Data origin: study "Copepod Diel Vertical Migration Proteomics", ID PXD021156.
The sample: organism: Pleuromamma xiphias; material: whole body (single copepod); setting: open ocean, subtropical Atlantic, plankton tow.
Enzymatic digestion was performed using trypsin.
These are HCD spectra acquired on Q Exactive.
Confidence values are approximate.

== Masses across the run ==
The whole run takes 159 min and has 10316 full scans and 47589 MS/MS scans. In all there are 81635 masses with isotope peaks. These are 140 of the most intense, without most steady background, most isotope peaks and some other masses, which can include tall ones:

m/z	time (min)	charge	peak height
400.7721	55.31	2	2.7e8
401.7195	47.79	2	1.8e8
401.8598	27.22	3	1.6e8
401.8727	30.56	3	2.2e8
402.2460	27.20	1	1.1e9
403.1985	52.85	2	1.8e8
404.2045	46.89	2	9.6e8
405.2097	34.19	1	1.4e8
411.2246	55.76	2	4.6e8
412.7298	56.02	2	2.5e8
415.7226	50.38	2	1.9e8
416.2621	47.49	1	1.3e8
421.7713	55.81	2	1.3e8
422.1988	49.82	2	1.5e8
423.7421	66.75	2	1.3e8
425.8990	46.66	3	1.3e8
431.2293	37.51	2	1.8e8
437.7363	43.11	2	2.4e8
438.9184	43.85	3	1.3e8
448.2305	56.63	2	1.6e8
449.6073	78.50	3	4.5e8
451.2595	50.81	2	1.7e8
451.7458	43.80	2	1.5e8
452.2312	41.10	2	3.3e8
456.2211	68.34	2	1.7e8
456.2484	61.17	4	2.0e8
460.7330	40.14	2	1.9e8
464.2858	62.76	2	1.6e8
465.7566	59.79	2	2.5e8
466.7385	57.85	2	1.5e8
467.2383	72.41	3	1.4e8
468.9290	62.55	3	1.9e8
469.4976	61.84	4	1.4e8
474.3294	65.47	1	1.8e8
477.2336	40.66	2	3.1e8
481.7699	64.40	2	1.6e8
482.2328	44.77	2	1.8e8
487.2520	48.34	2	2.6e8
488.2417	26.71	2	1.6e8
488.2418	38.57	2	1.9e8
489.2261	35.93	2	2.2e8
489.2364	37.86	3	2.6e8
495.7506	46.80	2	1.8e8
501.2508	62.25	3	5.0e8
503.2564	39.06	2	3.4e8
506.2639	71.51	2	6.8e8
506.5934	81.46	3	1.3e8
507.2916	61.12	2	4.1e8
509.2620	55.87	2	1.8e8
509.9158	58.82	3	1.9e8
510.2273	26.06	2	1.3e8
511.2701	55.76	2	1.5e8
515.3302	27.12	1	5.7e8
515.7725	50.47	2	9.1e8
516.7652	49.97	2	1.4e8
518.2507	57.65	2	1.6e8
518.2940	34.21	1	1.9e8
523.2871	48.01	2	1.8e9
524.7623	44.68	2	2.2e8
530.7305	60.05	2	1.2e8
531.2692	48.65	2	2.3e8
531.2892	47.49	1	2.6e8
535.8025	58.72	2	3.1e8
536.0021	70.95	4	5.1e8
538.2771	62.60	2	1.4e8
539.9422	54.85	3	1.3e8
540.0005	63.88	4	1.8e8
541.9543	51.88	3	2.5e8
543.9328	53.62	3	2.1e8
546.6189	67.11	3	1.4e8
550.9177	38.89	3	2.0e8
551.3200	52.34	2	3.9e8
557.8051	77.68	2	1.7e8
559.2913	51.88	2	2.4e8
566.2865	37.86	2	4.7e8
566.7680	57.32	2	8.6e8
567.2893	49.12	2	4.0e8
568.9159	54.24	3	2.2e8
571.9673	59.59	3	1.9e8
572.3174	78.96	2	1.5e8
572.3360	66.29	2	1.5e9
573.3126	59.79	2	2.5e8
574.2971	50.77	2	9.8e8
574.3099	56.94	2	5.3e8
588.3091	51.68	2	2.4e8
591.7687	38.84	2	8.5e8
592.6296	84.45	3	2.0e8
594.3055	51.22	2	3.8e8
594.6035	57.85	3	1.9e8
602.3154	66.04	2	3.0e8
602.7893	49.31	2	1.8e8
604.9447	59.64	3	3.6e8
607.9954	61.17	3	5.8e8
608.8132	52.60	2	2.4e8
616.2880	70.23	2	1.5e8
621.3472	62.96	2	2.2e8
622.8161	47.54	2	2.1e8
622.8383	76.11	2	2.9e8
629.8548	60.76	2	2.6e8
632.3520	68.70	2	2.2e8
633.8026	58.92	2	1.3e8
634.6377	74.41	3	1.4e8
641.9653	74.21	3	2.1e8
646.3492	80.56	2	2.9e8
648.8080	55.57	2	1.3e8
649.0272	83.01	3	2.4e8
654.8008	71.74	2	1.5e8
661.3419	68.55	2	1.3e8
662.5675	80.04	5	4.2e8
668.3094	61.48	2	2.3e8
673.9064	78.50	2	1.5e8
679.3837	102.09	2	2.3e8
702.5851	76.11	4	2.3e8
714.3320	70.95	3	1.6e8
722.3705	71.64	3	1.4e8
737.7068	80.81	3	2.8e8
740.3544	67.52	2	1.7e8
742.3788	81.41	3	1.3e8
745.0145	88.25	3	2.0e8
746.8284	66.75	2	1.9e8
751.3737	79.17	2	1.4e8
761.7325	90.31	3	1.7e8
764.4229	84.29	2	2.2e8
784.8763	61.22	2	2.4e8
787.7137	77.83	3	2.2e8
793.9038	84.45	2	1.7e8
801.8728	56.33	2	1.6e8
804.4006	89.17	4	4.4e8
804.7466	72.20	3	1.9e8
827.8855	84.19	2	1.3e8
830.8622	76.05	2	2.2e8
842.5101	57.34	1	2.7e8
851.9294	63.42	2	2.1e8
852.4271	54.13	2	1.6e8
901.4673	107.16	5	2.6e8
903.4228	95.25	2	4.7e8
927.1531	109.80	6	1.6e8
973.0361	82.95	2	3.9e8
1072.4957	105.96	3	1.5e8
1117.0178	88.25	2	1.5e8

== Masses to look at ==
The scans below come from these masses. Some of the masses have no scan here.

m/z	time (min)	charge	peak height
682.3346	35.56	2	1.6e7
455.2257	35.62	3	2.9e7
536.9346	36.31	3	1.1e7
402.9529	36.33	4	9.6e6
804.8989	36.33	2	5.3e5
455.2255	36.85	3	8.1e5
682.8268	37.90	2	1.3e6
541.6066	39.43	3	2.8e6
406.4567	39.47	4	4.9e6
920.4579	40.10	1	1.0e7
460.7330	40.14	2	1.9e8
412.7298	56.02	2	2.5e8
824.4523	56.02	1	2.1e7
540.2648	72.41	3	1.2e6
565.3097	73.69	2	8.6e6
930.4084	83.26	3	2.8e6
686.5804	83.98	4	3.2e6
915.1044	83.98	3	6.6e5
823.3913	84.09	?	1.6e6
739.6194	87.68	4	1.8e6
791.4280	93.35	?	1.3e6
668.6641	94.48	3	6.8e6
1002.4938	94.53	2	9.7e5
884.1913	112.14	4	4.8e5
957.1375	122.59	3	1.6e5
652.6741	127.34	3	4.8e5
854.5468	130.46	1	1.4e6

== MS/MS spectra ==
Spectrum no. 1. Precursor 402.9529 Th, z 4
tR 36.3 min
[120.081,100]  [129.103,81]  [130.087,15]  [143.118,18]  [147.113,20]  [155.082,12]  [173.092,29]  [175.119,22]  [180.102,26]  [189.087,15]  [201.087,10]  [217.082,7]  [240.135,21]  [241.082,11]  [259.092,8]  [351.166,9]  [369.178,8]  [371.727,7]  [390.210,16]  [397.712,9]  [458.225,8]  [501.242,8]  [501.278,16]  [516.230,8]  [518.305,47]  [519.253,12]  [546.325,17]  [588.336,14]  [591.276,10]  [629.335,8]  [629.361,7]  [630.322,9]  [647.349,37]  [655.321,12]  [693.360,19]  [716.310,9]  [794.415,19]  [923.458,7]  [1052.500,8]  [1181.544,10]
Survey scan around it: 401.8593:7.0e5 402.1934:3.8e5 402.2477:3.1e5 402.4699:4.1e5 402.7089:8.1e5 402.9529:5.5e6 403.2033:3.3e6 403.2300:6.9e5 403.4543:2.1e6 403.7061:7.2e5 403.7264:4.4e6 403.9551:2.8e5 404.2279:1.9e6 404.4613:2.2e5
Potential peptides: no reliable match

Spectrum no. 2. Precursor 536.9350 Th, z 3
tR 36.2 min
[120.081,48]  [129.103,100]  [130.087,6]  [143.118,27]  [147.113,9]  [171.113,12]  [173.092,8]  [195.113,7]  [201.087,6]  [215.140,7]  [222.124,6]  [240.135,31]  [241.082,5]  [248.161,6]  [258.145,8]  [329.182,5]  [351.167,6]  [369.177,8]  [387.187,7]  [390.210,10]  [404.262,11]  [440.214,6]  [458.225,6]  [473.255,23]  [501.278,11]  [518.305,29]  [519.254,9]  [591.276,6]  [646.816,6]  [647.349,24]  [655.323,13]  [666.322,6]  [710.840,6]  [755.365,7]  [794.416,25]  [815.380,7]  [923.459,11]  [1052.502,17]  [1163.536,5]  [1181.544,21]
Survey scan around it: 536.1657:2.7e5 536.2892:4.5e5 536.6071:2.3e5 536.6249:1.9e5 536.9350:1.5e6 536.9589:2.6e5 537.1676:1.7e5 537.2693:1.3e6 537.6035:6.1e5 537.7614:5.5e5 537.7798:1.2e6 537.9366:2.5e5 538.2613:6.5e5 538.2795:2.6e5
Potential peptides: unassigned

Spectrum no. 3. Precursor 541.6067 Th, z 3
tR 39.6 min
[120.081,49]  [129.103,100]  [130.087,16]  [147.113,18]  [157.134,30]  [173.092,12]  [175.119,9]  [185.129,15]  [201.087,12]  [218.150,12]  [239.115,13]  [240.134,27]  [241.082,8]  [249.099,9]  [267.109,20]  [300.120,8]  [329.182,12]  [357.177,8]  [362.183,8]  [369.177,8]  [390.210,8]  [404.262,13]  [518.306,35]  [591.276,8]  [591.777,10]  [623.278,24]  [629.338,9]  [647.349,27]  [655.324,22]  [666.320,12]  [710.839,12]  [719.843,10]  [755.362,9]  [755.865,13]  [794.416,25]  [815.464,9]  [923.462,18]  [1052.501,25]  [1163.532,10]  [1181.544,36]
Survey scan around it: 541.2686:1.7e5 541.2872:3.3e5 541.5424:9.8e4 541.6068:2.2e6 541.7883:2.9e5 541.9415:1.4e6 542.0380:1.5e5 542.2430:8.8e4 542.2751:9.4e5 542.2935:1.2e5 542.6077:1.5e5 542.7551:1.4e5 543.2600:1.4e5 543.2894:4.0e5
Potential peptides: no confident match

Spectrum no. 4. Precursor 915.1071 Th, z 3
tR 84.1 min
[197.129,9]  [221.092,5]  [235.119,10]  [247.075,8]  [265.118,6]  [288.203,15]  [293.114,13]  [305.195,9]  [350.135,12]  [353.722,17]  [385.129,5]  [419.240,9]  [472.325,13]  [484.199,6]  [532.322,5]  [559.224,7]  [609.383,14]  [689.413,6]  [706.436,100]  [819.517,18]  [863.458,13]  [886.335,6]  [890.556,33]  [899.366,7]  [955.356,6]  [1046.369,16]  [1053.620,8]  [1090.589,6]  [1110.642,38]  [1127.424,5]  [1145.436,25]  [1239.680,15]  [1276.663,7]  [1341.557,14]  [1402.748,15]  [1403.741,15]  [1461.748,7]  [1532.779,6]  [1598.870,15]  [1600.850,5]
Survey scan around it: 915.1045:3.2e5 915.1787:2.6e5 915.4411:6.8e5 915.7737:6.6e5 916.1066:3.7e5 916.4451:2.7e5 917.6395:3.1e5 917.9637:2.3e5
Potential peptides:
1) C(cam)DSGDGVSHMVPVYEGYALPHAILR [99%]
Fragment annotation:
| m/z | ion |
|---|---|
| 197.13 | VP internal |
| 221.09 | GY internal |
| 235.12 | PH internal |
| 265.12 | YE-CO internal |
| 288.20 | y2 |
| 293.11 | YE internal |
| 305.20 | y5^2+ |
| 350.14 | YEG internal |
| 353.72 | y6^2+ |
| 419.24 | ALPH internal |
| 472.33 | y4 |
| 532.32 | PHAIL internal |
| 609.38 | y5 |
| 689.41 | y6-NH3 |
| 706.44 | y6 |
| 819.52 | y7 |
| 890.56 | y8 |
| 1046.37 | b10 |
| 1053.62 | y9 |
| 1110.64 | y10 |
| 1127.42 | b11-H2O |
| 1145.44 | b11 |
| 1239.68 | y11 |
| 1341.56 | b13 |
| 1402.75 | y12 |
| 1403.74 | y12 13C |
| 1598.87 | y14 |

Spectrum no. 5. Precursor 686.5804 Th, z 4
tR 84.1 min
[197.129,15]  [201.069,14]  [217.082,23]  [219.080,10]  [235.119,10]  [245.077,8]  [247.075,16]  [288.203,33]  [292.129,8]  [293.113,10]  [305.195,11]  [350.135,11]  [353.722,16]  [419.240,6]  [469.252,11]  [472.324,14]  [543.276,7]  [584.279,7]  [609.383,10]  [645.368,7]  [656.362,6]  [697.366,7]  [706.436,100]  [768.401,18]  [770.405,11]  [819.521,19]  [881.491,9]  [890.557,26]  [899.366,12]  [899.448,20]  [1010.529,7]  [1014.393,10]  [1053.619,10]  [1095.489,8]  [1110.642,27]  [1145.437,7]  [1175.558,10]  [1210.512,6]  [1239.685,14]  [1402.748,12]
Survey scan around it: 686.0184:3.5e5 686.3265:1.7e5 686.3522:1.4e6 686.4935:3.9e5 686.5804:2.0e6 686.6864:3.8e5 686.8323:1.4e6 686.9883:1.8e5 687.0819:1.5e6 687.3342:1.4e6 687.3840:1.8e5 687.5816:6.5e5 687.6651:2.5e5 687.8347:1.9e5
Same neutral mass as scan 4, at another charge and at about the same time. The peaks in common include that scan's y6, y6^2+, y7, y8, y9, y10, y11 and y12.
Potential peptides:
1) C(cam)DSGDGVSHMVPVYEGYALPHAILR [90%]
Fragment annotation:
| m/z | ion |
|---|---|
| 197.13 | VP internal |
| 235.12 | PH internal |
| 288.20 | y2 |
| 292.13 | GYA internal |
| 293.11 | YE internal |
| 305.20 | y5^2+ |
| 350.14 | YEG internal |
| 353.72 | y6^2+ |
| 419.24 | ALPH internal |
| 472.32 | y4 |
| 609.38 | y5 |
| 706.44 | y6 |
| 819.52 | y7 |
| 890.56 | y8 |
| 1053.62 | y9 |
| 1110.64 | y10 |
| 1145.44 | b11 |
| 1239.69 | y11 |
| 1402.75 | y12 |

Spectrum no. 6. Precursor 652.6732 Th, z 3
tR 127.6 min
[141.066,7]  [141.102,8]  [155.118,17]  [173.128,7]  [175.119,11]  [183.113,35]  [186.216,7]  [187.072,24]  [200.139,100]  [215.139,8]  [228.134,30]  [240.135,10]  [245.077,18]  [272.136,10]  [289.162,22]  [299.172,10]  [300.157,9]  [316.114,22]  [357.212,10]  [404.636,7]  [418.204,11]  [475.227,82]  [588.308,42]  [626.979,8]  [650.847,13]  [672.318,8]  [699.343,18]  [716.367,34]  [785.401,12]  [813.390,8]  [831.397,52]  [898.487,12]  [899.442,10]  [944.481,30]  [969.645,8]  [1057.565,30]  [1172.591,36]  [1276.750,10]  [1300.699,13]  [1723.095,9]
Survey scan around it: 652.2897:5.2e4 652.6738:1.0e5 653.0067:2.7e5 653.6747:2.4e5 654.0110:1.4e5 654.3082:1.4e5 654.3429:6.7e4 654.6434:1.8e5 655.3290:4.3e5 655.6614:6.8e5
Potential peptides: no reliable match

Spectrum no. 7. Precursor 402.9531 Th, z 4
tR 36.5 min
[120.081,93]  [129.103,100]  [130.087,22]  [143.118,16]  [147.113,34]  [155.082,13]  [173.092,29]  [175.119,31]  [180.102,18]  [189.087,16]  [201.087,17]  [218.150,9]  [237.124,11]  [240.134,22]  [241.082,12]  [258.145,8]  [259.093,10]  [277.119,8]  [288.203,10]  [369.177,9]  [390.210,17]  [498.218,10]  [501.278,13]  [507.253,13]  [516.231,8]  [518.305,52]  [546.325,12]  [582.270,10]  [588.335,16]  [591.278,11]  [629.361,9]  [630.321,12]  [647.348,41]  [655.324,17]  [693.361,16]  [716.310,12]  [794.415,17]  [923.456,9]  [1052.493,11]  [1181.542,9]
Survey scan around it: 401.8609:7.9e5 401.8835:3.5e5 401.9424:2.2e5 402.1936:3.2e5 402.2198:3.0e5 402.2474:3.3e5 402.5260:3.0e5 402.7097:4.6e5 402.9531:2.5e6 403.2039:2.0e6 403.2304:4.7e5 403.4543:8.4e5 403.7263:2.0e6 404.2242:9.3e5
Potential peptides: unassigned

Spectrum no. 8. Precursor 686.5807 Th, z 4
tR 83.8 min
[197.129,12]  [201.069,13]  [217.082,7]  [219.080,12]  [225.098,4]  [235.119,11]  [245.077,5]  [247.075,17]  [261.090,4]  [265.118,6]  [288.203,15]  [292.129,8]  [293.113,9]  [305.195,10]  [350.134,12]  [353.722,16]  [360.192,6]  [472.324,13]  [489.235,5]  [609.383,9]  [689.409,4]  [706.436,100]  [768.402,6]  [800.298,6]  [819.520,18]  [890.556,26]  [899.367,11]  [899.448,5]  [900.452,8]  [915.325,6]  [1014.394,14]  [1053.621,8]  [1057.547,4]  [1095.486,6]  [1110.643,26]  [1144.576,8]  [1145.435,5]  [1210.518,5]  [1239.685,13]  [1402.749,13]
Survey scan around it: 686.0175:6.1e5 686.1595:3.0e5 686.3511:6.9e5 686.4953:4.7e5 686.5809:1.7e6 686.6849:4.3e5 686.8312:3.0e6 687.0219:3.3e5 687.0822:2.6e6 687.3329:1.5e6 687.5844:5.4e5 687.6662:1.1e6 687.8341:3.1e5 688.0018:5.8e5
Same precursor as scan 5 and at about the same time. The peaks in common include scan 5's y6, y6^2+, y7, y8, y9, y10, y11 and y12.
Potential peptides:
1) C(cam)DSGDGVSHMVPVYEGYALPHAILR [99%]
Fragment annotation:
| m/z | ion |
|---|---|
| 197.13 | VP internal |
| 225.10 | SH internal |
| 235.12 | PH internal |
| 265.12 | YE-CO internal |
| 288.20 | y2 |
| 292.13 | GYA internal |
| 293.11 | YE internal |
| 305.20 | y5^2+ |
| 350.13 | YEG internal |
| 353.72 | y6^2+ |
| 360.19 | PVY internal |
| 472.32 | y4 |
| 489.24 | PVYE internal |
| 609.38 | y5 |
| 689.41 | y6-NH3 |
| 706.44 | y6 |
| 819.52 | y7 |
| 890.56 | y8 |
| 915.33 | b9 |
| 1053.62 | y9 |
| 1110.64 | y10 |
| 1145.44 | b11 |
| 1239.69 | y11 |
| 1402.75 | y12 |

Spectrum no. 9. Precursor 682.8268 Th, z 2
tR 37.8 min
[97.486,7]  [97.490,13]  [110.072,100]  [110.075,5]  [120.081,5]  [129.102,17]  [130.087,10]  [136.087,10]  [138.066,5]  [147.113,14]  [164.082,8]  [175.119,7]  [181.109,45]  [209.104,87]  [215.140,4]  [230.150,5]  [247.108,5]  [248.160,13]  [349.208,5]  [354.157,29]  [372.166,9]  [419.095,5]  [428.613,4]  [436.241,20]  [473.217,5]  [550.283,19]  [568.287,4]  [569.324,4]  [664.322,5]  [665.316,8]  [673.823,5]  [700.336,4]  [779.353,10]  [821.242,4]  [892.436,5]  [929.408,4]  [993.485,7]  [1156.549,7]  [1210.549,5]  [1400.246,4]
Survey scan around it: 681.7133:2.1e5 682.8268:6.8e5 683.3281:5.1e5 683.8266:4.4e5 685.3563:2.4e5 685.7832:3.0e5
Potential peptides:
1) HAYTLNN(deam)NSTTK [75%]
2) HAYTLNNN(deam)STTK [10%]
3) HAYTLN(deam)NNSTTK [10%]
The doubt is over which residue is modified.
Fragment annotation, taking the likeliest candidate:
| m/z | ion |
|---|---|
| 110.07 | imm(H) |
| 129.10 | y1-H2O |
| 130.09 | y1-NH3 |
| 147.11 | y1 |
| 181.11 | a2 |
| 209.10 | b2 |
| 215.14 | TL internal |
| 230.15 | y2-H2O |
| 248.16 | y2 |
| 349.21 | y3 |
| 354.16 | b3-H2O |
| 372.17 | b3 |
| 436.24 | y4 |
| 473.22 | b4 |
| 550.28 | y5 |
| 568.29 | b5-H2O |
| 665.32 | y6 |
| 673.82 | parent-H2O^2+ |
| 700.34 | b6 |
| 779.35 | y7 |
| 892.44 | y8 |
| 929.41 | b8 |
| 993.49 | y9 |
| 1156.55 | y10 |
| 1210.55 | y11-NH3 |

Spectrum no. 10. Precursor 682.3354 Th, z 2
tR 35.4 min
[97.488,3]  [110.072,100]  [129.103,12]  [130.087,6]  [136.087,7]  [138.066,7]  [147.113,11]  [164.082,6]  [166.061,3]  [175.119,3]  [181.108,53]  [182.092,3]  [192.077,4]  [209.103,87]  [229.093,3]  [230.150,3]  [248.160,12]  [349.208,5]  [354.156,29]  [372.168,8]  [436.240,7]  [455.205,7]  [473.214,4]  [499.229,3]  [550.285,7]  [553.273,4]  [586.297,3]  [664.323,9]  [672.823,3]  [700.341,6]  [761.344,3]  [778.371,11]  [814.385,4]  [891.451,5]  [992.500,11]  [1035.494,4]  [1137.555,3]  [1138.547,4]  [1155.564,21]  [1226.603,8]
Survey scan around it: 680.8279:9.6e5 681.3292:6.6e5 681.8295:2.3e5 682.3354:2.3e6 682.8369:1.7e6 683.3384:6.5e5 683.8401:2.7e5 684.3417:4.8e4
Potential peptides:
1) HAYTLNNNSTTK [99%]
Fragment annotation:
| m/z | ion |
|---|---|
| 110.07 | imm(H) |
| 129.10 | y1-H2O |
| 130.09 | y1-NH3 |
| 147.11 | y1 |
| 181.11 | a2 |
| 209.10 | b2 |
| 229.09 | NN internal |
| 230.15 | y2-H2O |
| 248.16 | y2 |
| 349.21 | y3 |
| 354.16 | b3-H2O |
| 372.17 | b3 |
| 436.24 | y4 |
| 455.21 | b4-H2O |
| 473.21 | b4 |
| 499.23 | b9-H2O^2+ |
| 550.29 | y5 |
| 586.30 | b5 |
| 664.32 | y6 |
| 700.34 | b6 |
| 761.34 | y7-NH3 |
| 778.37 | y7 |
| 814.39 | b7 |
| 891.45 | y8 |
| 992.50 | y9 |
| 1137.56 | y10-H2O |
| 1138.55 | y10-NH3 |
| 1155.56 | y10 |
| 1226.60 | y11 |

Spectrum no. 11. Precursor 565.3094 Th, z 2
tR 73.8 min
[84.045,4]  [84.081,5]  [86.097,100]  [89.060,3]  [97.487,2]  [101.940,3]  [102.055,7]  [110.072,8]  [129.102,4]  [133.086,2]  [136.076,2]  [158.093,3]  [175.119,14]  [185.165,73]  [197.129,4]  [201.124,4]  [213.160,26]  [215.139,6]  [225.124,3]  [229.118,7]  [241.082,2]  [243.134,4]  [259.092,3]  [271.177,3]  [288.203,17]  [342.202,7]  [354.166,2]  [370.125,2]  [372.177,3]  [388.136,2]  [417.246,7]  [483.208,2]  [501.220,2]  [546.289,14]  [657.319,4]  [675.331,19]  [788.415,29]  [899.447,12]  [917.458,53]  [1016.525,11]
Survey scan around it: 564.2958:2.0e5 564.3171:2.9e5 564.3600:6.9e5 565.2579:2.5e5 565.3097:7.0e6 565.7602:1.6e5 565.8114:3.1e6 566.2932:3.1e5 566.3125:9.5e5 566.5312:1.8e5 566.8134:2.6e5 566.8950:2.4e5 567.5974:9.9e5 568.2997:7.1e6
Potential peptides:
1) IVELEEELR [99%]
Fragment annotation:
| m/z | ion |
|---|---|
| 84.05 | imm(E-H2O) |
| 86.10 | imm(L/I) |
| 102.06 | imm(E) |
| 158.09 | y1-NH3 |
| 175.12 | y1 |
| 185.17 | a2 |
| 201.12 | VE-CO internal |
| 213.16 | b2 |
| 215.14 | EL-CO internal |
| 225.12 | EL-H2O internal |
| 229.12 | VE internal |
| 241.08 | EE-H2O internal |
| 243.13 | EL internal |
| 259.09 | EE internal |
| 271.18 | y2-NH3 |
| 288.20 | y2 |
| 342.20 | b3 |
| 354.17 | ELE-H2O internal |
| 370.13 | EEE-H2O internal |
| 372.18 | ELE internal |
| 388.14 | EEE internal |
| 417.25 | y3 |
| 501.22 | ELEE internal |
| 546.29 | y4 |
| 657.32 | y5-H2O |
| 675.33 | y5 |
| 788.42 | y6 |
| 899.45 | y7-H2O |
| 917.46 | y7 |
| 1016.53 | y8 |

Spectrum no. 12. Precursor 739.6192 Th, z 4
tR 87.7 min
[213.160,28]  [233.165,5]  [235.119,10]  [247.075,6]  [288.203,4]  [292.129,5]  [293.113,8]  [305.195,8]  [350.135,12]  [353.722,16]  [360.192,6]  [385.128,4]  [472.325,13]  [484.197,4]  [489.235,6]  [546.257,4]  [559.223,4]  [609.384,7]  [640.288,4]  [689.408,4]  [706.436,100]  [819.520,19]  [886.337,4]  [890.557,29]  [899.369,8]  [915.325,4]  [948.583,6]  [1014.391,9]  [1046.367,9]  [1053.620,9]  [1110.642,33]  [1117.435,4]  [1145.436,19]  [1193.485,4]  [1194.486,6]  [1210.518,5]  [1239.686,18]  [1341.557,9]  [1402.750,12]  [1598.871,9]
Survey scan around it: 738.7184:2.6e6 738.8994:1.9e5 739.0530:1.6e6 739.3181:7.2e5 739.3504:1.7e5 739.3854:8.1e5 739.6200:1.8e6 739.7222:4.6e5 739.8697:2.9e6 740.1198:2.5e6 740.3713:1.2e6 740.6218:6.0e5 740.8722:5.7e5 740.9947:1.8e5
Relative to scan 4, this peptide measures about 212.15 Da heavier. The peaks in common include that scan's y6^2+, y7, y8, y9, y10, y11, y12 and y14.
Potential peptides:
1) LVC(cam)DSGDGVSHMVPVYEGYALPHAILR [90%]
Fragment annotation:
| m/z | ion |
|---|---|
| 213.16 | b2 |
| 235.12 | PH internal |
| 288.20 | y2 |
| 292.13 | GYA internal |
| 293.11 | YE internal |
| 305.20 | y5^2+ |
| 350.14 | YEG internal |
| 353.72 | y6^2+ |
| 360.19 | PVY internal |
| 472.33 | y4 |
| 489.24 | PVYE internal |
| 546.26 | PVYEG internal |
| 609.38 | y5 |
| 689.41 | y6-NH3 |
| 706.44 | y6 |
| 819.52 | y7 |
| 890.56 | y8 |
| 1053.62 | y9 |
| 1110.64 | y10 |
| 1239.69 | y11 |
| 1402.75 | y12 |
| 1598.87 | y14 |

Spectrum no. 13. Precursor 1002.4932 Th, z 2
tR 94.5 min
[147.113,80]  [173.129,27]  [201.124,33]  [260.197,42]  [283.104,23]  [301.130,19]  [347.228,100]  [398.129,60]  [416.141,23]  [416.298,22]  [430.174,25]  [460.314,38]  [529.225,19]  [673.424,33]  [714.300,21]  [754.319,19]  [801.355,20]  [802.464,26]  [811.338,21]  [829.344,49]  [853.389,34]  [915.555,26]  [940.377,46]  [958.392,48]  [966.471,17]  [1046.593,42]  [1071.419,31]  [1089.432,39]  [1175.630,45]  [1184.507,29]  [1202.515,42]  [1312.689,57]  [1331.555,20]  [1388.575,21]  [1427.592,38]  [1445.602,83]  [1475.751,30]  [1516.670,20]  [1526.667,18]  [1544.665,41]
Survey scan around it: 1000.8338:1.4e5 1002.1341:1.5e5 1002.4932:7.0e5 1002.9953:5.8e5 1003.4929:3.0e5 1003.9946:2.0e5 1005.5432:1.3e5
Potential peptides:
1) EGNDLYHEMIEGGVISLK [99%]
Fragment annotation:
| m/z | ion |
|---|---|
| 147.11 | y1 |
| 173.13 | IS-CO internal |
| 201.12 | IS internal |
| 260.20 | y2 |
| 283.10 | b3-H2O |
| 301.13 | YH internal |
| 347.23 | y3 |
| 398.13 | b4-H2O |
| 416.14 | b4 |
| 430.17 | YHE internal |
| 460.31 | y4 |
| 529.23 | b5 |
| 673.42 | y7 |
| 714.30 | b13-H2O^2+ |
| 801.36 | a7 |
| 802.46 | y8 |
| 811.34 | b7-H2O |
| 829.34 | b7 |
| 915.56 | y9 |
| 940.38 | b8-H2O |
| 958.39 | b8 |
| 1046.59 | y10 |
| 1071.42 | b9-H2O |
| 1089.43 | b9 |
| 1175.63 | y11 |
| 1184.51 | b10-H2O |
| 1202.52 | b10 |
| 1312.69 | y12 |
| 1331.56 | b11 |
| 1388.58 | b12 |
| 1427.59 | b13-H2O |
| 1445.60 | b13 |
| 1475.75 | y13 |
| 1516.67 | a14 |
| 1526.67 | b14-H2O |
| 1544.67 | b14 |

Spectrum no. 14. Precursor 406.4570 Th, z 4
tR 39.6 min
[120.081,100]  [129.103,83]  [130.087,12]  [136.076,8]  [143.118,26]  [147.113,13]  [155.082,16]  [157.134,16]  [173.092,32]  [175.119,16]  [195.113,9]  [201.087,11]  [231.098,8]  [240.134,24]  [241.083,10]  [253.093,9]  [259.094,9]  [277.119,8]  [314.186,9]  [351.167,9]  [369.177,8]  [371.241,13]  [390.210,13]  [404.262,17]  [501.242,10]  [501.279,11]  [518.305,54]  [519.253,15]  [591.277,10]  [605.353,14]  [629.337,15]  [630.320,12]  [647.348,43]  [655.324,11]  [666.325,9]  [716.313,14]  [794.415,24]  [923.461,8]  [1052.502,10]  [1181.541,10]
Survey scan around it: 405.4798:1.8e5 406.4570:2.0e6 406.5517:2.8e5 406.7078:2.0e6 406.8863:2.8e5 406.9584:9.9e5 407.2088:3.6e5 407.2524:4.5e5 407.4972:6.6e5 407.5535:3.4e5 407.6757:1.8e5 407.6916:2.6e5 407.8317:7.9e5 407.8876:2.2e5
Potential peptides: unknown

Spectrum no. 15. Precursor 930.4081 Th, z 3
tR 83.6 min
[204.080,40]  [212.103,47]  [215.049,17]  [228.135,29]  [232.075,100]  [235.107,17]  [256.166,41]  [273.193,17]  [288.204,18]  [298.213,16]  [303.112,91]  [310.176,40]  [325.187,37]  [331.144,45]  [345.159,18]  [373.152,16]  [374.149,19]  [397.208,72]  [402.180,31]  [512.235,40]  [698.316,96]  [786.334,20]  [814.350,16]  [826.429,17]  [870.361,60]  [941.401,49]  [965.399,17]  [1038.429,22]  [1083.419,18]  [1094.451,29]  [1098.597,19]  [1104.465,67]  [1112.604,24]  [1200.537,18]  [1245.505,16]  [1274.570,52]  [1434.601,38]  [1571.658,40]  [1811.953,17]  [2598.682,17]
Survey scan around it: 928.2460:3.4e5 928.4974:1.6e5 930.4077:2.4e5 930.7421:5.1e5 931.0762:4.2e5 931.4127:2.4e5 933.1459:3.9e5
Potential peptides:
1) AIAC(cam)AVQFDNQHC(cam)GIYAGDWDSYK [99%]
Fragment annotation:
| m/z | ion |
|---|---|
| 204.08 | AC(cam)-CO internal |
| 228.14 | VQ internal |
| 232.08 | AC(cam) internal |
| 235.11 | YA internal |
| 256.17 | b3 |
| 303.11 | AC(cam)A internal |
| 310.18 | y2 |
| 331.14 | C(cam)AV internal |
| 345.16 | IAC(cam) internal |
| 397.21 | y3 |
| 402.18 | AC(cam)AV internal |
| 512.24 | y4 |
| 698.32 | y5 |
| 786.33 | y13^2+ |
| 870.36 | y7 |
| 941.40 | y8 |
| 1038.43 | y17^2+ |
| 1104.47 | y9 |
| 1200.54 | b11-H2O |
| 1274.57 | y11 |
| 1434.60 | y12 |
| 1571.66 | y13 |

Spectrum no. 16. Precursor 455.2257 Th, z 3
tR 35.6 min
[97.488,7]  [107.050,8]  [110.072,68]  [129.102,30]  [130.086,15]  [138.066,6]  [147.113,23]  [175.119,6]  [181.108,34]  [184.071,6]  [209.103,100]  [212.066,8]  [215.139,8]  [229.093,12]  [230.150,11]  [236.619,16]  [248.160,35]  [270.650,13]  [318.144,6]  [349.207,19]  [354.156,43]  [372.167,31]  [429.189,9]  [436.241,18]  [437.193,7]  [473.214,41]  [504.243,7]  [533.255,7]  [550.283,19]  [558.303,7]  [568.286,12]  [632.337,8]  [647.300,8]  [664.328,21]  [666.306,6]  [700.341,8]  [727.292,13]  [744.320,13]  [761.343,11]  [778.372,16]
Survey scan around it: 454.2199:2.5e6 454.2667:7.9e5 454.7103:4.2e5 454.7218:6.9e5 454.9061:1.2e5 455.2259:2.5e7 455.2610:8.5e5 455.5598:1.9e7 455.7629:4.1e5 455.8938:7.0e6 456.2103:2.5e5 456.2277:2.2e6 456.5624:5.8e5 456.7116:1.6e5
The same neutral mass as scan 10, in a different charge state and at about the same time. Shared peaks include that scan's b6, y1, y2, y3, y4, y5, y6 and y7.
Potential peptides:
1) HAYTLNNNSTTK [99%]
Fragment annotation:
| m/z | ion |
|---|---|
| 110.07 | imm(H) |
| 129.10 | y1-H2O |
| 130.09 | y1-NH3 |
| 147.11 | y1 |
| 181.11 | a2 |
| 209.10 | b2 |
| 215.14 | TL internal |
| 229.09 | NN internal |
| 230.15 | y2-H2O |
| 248.16 | y2 |
| 349.21 | y3 |
| 354.16 | b3-H2O |
| 372.17 | b3 |
| 436.24 | y4 |
| 473.21 | b4 |
| 533.26 | y5-NH3 |
| 550.28 | y5 |
| 568.29 | b5-H2O |
| 647.30 | y6-NH3 |
| 664.33 | y6 |
| 700.34 | b6 |
| 761.34 | y7-NH3 |
| 778.37 | y7 |

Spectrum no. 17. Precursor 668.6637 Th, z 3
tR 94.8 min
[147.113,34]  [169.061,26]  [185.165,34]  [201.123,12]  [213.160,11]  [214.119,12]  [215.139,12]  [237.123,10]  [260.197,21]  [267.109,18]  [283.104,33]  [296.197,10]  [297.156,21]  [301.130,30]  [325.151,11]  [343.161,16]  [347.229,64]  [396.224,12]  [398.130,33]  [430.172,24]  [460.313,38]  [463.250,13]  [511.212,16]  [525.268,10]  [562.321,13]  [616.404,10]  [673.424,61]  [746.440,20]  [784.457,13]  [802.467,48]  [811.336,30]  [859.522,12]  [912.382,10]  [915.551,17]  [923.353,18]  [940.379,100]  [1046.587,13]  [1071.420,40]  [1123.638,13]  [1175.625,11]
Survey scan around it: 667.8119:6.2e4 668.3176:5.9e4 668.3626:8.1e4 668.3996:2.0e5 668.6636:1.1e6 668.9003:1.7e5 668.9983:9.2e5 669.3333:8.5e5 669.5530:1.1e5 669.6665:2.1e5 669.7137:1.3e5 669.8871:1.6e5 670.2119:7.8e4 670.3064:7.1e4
The same neutral mass as scan 13, in a different charge state and at about the same time. Recurring here: scan 13's y2, y3, y4, y7, y8, y9, y10 and y11.
Potential peptides:
1) EGNDLYHEMIEGGVISLK [99%]
Fragment annotation:
| m/z | ion |
|---|---|
| 147.11 | y1 |
| 169.06 | b2-H2O |
| 185.17 | VI-CO internal |
| 201.12 | IS internal |
| 213.16 | VI internal |
| 214.12 | GGV internal |
| 260.20 | y2 |
| 267.11 | HE internal |
| 283.10 | b3-H2O |
| 301.13 | YH internal |
| 343.16 | NDL internal |
| 347.23 | y3 |
| 398.13 | b4-H2O |
| 430.17 | YHE internal |
| 460.31 | y4 |
| 511.21 | b5-H2O |
| 616.40 | y6 |
| 673.42 | y7 |
| 784.46 | y8-H2O |
| 802.47 | y8 |
| 811.34 | b7-H2O |
| 915.55 | y9 |
| 940.38 | b8-H2O |
| 1046.59 | y10 |
| 1071.42 | b9-H2O |
| 1175.63 | y11 |

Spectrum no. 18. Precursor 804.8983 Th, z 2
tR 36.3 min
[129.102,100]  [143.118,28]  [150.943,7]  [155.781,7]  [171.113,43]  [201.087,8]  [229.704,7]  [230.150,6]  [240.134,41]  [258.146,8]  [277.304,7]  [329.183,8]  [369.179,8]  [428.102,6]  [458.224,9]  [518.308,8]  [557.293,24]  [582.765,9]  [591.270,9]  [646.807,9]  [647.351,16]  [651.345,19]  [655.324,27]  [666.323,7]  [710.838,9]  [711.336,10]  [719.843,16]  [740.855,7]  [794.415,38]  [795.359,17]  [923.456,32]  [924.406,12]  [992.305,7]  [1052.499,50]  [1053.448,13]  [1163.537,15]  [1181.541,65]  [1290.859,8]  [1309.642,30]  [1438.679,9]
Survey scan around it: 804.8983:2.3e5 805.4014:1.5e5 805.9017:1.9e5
Potential peptides: not identified

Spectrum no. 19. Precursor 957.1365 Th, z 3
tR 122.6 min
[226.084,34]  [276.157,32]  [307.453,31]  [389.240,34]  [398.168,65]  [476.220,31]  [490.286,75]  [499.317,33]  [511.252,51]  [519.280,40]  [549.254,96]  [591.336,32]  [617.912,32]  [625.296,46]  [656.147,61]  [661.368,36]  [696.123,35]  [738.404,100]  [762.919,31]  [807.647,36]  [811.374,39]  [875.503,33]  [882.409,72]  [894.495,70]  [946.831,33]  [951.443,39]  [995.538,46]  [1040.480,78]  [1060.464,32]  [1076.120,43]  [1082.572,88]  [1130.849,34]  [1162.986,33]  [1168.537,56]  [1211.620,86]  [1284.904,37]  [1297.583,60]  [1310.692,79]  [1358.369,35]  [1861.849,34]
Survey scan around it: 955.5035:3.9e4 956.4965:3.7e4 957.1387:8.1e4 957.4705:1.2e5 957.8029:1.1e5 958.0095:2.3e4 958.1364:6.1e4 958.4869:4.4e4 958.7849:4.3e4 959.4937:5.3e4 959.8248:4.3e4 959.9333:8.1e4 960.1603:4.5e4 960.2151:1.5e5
Potential peptides:
1) DPANINWASAGAEYIVESTGVFTTIDK [85%]
2) another sequence or form [15%]
Fragment annotation:
| m/z | ion |
|---|---|
| 398.17 | b4 |
| 511.25 | b5 |
| 625.30 | b6 |
| 811.37 | b7 |
| 882.41 | b8 |
| 1040.48 | b10 |
| 1168.54 | b12 |
| 1297.58 | b13 |

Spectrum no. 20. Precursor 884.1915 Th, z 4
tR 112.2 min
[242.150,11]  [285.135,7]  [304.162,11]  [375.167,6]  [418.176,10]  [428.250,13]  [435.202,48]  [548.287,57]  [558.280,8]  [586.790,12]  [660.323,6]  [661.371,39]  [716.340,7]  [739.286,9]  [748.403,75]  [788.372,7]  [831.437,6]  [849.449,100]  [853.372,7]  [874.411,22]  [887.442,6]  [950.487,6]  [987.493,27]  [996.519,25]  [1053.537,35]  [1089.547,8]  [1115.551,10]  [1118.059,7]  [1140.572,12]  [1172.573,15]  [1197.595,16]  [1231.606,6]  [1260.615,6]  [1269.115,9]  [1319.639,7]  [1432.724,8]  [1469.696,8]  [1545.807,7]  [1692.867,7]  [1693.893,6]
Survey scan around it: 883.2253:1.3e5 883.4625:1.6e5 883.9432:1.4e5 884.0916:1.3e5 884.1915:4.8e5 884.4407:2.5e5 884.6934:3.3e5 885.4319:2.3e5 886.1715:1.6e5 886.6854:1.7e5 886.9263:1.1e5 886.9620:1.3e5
Potential peptides:
1) KLADQC(cam)TGLQGFLIFHSFGGGTGSGFTSLLMER as its M+1 isotope [90%]
Fragment annotation:
| m/z | ion |
|---|---|
| 242.15 | LQ internal |
| 285.14 | FH internal |
| 304.16 | y2 |
| 418.18 | y3-NH3 |
| 428.25 | b4 |
| 435.20 | y3 |
| 548.29 | y4 |
| 558.28 | b10^2+ |
| 586.79 | b11^2+ |
| 660.32 | b12^2+ |
| 661.37 | y5 |
| 716.34 | b6 |
| 748.40 | y6 |
| 831.44 | y7-H2O |
| 849.45 | y7 |
| 874.41 | b8 |
| 987.49 | b9 |
| 996.52 | y8 |
| 1053.54 | y9 |
| 1089.55 | b20^2+ |
| 1115.55 | b10 |
| 1118.06 | b21^2+ |
| 1140.57 | y10 |
| 1172.57 | b11 |
| 1197.60 | y11 |
| 1231.61 | b24-H2O^2+ |
| 1269.12 | b25^2+ |
| 1319.64 | b12 |
| 1432.72 | b13 |
| 1469.70 | y15 |
| 1545.81 | b14 |
| 1692.87 | b15 |

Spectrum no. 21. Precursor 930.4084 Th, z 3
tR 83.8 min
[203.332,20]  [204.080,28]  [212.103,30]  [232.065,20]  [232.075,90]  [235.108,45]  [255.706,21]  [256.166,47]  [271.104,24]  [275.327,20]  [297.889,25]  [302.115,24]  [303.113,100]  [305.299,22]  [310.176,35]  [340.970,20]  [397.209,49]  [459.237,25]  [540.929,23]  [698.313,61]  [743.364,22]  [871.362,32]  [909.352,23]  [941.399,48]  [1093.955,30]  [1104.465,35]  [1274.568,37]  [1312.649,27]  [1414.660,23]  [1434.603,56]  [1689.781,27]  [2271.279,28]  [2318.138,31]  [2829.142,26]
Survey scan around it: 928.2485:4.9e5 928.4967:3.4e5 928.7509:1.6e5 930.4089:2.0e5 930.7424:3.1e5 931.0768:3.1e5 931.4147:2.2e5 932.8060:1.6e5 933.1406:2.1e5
Same precursor as scan 15 and at about the same time. Recurring here: that scan's b3, y2, y3, y5, y8, y9, y11 and y12.
Potential peptides:
1) AIAC(cam)AVQFDNQHC(cam)GIYAGDWDSYK [90%]
Fragment annotation:
| m/z | ion |
|---|---|
| 256.17 | b3 |
| 303.11 | AC(cam)A internal |
| 310.18 | y2 |
| 397.21 | y3 |
| 698.31 | y5 |
| 941.40 | y8 |
| 1093.96 | y18-NH3^2+ |
| 1104.47 | y9 |
| 1274.57 | y11 |
| 1434.60 | y12 |

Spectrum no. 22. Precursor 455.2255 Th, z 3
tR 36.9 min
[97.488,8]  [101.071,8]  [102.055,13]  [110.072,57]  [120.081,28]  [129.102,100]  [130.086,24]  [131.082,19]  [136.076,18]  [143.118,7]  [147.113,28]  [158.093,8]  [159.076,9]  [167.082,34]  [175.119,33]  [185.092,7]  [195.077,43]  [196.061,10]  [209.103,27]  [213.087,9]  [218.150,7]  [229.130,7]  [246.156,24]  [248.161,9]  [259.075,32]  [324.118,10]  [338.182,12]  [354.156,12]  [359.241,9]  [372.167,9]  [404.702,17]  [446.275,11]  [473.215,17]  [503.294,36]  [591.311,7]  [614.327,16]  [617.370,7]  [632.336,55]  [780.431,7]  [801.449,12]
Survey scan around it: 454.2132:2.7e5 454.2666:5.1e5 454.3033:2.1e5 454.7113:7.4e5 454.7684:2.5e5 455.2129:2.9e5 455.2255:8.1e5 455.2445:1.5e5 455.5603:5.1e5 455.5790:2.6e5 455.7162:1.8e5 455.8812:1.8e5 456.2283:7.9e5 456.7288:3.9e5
Same precursor as scan 16. The peaks in common include scan 16's b2, b3, b4, y1 and y2.
Potential peptides:
1) HAYTLNNNSTTK [90%]
Fragment annotation:
| m/z | ion |
|---|---|
| 110.07 | imm(H) |
| 129.10 | y1-H2O |
| 130.09 | y1-NH3 |
| 136.08 | imm(Y) |
| 147.11 | y1 |
| 209.10 | b2 |
| 248.16 | y2 |
| 354.16 | b3-H2O |
| 372.17 | b3 |
| 473.22 | b4 |

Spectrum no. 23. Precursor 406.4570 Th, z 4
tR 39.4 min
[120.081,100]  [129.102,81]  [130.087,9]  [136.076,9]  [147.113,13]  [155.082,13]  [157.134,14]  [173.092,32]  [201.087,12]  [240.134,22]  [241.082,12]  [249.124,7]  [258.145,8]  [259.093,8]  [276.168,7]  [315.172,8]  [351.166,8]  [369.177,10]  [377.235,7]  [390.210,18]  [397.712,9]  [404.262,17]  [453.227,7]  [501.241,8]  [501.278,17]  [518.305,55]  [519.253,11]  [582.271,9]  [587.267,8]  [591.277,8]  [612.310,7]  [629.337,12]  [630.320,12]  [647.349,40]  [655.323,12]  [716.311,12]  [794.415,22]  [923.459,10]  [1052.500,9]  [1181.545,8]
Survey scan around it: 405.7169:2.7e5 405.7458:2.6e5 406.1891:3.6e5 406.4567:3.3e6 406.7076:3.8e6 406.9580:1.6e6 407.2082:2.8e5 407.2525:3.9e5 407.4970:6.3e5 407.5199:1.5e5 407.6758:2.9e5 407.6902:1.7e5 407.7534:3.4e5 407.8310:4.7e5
Potential peptides: none found

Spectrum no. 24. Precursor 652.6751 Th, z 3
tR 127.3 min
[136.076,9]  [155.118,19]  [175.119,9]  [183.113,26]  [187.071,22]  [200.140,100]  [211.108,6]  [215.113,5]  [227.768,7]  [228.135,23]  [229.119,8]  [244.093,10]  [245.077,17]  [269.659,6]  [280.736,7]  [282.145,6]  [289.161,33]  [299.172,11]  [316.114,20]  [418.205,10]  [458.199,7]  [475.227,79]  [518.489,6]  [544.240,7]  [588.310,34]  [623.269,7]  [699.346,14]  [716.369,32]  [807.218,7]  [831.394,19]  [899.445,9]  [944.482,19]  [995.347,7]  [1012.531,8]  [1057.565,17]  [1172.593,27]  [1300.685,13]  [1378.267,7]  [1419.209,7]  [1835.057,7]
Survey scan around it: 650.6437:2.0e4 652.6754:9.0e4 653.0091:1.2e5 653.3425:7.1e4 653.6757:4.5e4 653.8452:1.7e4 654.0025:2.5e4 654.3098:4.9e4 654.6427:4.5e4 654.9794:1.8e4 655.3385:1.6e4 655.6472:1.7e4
Potential peptides: no reliable match

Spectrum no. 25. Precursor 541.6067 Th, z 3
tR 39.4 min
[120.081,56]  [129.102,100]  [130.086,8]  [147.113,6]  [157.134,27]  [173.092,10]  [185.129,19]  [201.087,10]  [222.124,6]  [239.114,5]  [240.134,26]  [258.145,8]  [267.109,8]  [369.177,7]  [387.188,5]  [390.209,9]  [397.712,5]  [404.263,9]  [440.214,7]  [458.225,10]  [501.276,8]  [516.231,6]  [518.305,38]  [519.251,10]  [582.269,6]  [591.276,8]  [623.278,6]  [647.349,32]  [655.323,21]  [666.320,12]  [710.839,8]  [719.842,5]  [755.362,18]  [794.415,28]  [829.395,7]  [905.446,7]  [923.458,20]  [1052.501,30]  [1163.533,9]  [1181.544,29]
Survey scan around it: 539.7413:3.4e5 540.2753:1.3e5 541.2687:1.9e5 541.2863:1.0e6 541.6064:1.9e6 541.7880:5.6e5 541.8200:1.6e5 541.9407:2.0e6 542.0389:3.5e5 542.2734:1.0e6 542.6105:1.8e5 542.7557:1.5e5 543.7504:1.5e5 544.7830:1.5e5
Potential peptides: none found

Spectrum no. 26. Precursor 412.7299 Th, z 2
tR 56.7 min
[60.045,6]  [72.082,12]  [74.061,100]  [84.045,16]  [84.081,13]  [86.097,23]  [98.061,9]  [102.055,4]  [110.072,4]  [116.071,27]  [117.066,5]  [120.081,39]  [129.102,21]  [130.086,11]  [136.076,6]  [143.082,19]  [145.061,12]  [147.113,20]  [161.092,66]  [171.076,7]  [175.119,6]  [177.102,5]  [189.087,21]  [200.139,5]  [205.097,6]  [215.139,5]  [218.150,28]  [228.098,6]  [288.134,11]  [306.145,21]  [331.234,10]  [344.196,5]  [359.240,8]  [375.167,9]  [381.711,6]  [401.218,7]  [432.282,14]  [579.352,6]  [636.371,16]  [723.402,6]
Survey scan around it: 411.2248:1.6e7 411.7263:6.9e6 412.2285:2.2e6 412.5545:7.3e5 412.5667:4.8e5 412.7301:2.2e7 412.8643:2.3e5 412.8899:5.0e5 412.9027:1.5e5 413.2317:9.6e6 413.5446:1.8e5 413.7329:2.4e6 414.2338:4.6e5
Potential peptides:
1) TSGFTLAK [99%]
Fragment annotation:
| m/z | ion |
|---|---|
| 60.05 | imm(S) |
| 74.06 | a1 |
| 84.08 | imm(K-NH3) |
| 86.10 | imm(L/I) |
| 117.07 | SG-CO internal |
| 120.08 | imm(F) |
| 129.10 | y1-H2O |
| 130.09 | y1-NH3 |
| 145.06 | SG internal |
| 147.11 | y1 |
| 161.09 | a2 |
| 171.08 | b2-H2O |
| 177.10 | GF-CO internal |
| 189.09 | b2 |
| 200.14 | y2-H2O |
| 205.10 | GF internal |
| 215.14 | TL internal |
| 218.15 | y2 |
| 228.10 | b3-H2O |
| 288.13 | GFT-H2O internal |
| 306.15 | GFT internal |
| 331.23 | y3 |
| 375.17 | b4-H2O |
| 432.28 | y4 |
| 579.35 | y5 |
| 636.37 | y6 |
| 723.40 | y7 |

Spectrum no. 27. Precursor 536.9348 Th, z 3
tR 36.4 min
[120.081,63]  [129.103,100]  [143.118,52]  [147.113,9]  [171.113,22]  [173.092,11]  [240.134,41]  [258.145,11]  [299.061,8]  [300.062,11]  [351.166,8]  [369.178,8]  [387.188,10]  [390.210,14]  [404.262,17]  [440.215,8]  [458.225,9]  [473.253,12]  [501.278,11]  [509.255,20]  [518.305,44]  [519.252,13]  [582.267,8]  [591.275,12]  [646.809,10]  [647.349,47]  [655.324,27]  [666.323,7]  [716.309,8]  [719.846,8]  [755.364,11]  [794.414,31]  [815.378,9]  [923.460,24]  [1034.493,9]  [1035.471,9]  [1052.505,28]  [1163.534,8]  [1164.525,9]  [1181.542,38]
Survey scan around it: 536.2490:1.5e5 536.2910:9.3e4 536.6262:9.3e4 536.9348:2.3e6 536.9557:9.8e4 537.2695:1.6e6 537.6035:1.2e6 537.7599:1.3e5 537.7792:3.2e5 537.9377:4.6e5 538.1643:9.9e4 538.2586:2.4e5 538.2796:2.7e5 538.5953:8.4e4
Potential peptides: unknown

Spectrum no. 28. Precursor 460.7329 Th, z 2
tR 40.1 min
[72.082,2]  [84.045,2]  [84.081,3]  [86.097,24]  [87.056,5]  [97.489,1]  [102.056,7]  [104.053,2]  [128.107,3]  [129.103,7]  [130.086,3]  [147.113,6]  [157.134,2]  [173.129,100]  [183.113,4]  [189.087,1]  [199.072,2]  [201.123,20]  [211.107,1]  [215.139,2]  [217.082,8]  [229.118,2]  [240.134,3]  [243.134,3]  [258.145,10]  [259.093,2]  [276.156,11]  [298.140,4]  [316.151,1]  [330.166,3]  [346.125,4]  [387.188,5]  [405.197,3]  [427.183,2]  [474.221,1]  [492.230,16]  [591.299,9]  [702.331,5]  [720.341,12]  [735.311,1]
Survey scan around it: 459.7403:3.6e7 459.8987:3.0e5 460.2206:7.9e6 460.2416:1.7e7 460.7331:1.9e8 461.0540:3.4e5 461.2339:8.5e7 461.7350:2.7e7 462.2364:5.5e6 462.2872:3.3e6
Potential peptides:
1) SLEVSEEK [95%]
Fragment annotation:
| m/z | ion |
|---|---|
| 72.08 | imm(V) |
| 84.05 | imm(E-H2O) |
| 84.08 | imm(K-NH3) |
| 86.10 | imm(L/I) |
| 102.06 | imm(E) |
| 129.10 | y1-H2O |
| 130.09 | y1-NH3 |
| 147.11 | y1 |
| 173.13 | a2 |
| 183.11 | b2-H2O |
| 189.09 | SE-CO internal |
| 199.07 | SE-H2O internal |
| 201.12 | b2 |
| 211.11 | EV-H2O internal |
| 215.14 | LE-CO internal |
| 217.08 | SE internal |
| 229.12 | EV internal |
| 243.13 | LE internal |
| 258.15 | y2-H2O |
| 259.09 | EE internal |
| 276.16 | y2 |
| 298.14 | EVS-H2O internal |
| 316.15 | EVS internal |
| 330.17 | b3 |
| 346.13 | SEE internal |
| 387.19 | y3-H2O |
| 405.20 | y3 |
| 474.22 | y4-H2O |
| 492.23 | y4 |
| 591.30 | y5 |
| 702.33 | y6-H2O |
| 720.34 | y6 |

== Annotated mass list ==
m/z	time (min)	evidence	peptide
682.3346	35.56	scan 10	HAYTLNNNSTTK
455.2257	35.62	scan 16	HAYTLNNNSTTK
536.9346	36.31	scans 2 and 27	unknown
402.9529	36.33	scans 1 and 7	unknown
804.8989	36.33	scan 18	unknown
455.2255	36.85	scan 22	HAYTLNNNSTTK
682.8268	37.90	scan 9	HAYTLNN(deam)NSTTK (site uncertain)
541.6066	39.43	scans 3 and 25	unknown
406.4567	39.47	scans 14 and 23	unknown
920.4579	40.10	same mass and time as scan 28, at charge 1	SLEVSEEK
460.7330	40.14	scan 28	SLEVSEEK
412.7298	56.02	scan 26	TSGFTLAK
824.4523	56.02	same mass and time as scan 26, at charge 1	TSGFTLAK
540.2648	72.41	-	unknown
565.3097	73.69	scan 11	IVELEEELR
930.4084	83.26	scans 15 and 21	AIAC(cam)AVQFDNQHC(cam)GIYAGDWDSYK
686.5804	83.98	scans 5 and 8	C(cam)DSGDGVSHMVPVYEGYALPHAILR
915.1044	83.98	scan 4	C(cam)DSGDGVSHMVPVYEGYALPHAILR
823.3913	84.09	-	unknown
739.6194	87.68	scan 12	LVC(cam)DSGDGVSHMVPVYEGYALPHAILR
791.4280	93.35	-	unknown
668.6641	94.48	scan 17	EGNDLYHEMIEGGVISLK
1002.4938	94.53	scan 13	EGNDLYHEMIEGGVISLK
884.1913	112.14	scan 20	KLADQC(cam)TGLQGFLIFHSFGGGTGSGFTSLLMER as its M+1 isotope
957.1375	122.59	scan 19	DPANINWASAGAEYIVESTGVFTTIDK
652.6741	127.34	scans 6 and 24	unknown
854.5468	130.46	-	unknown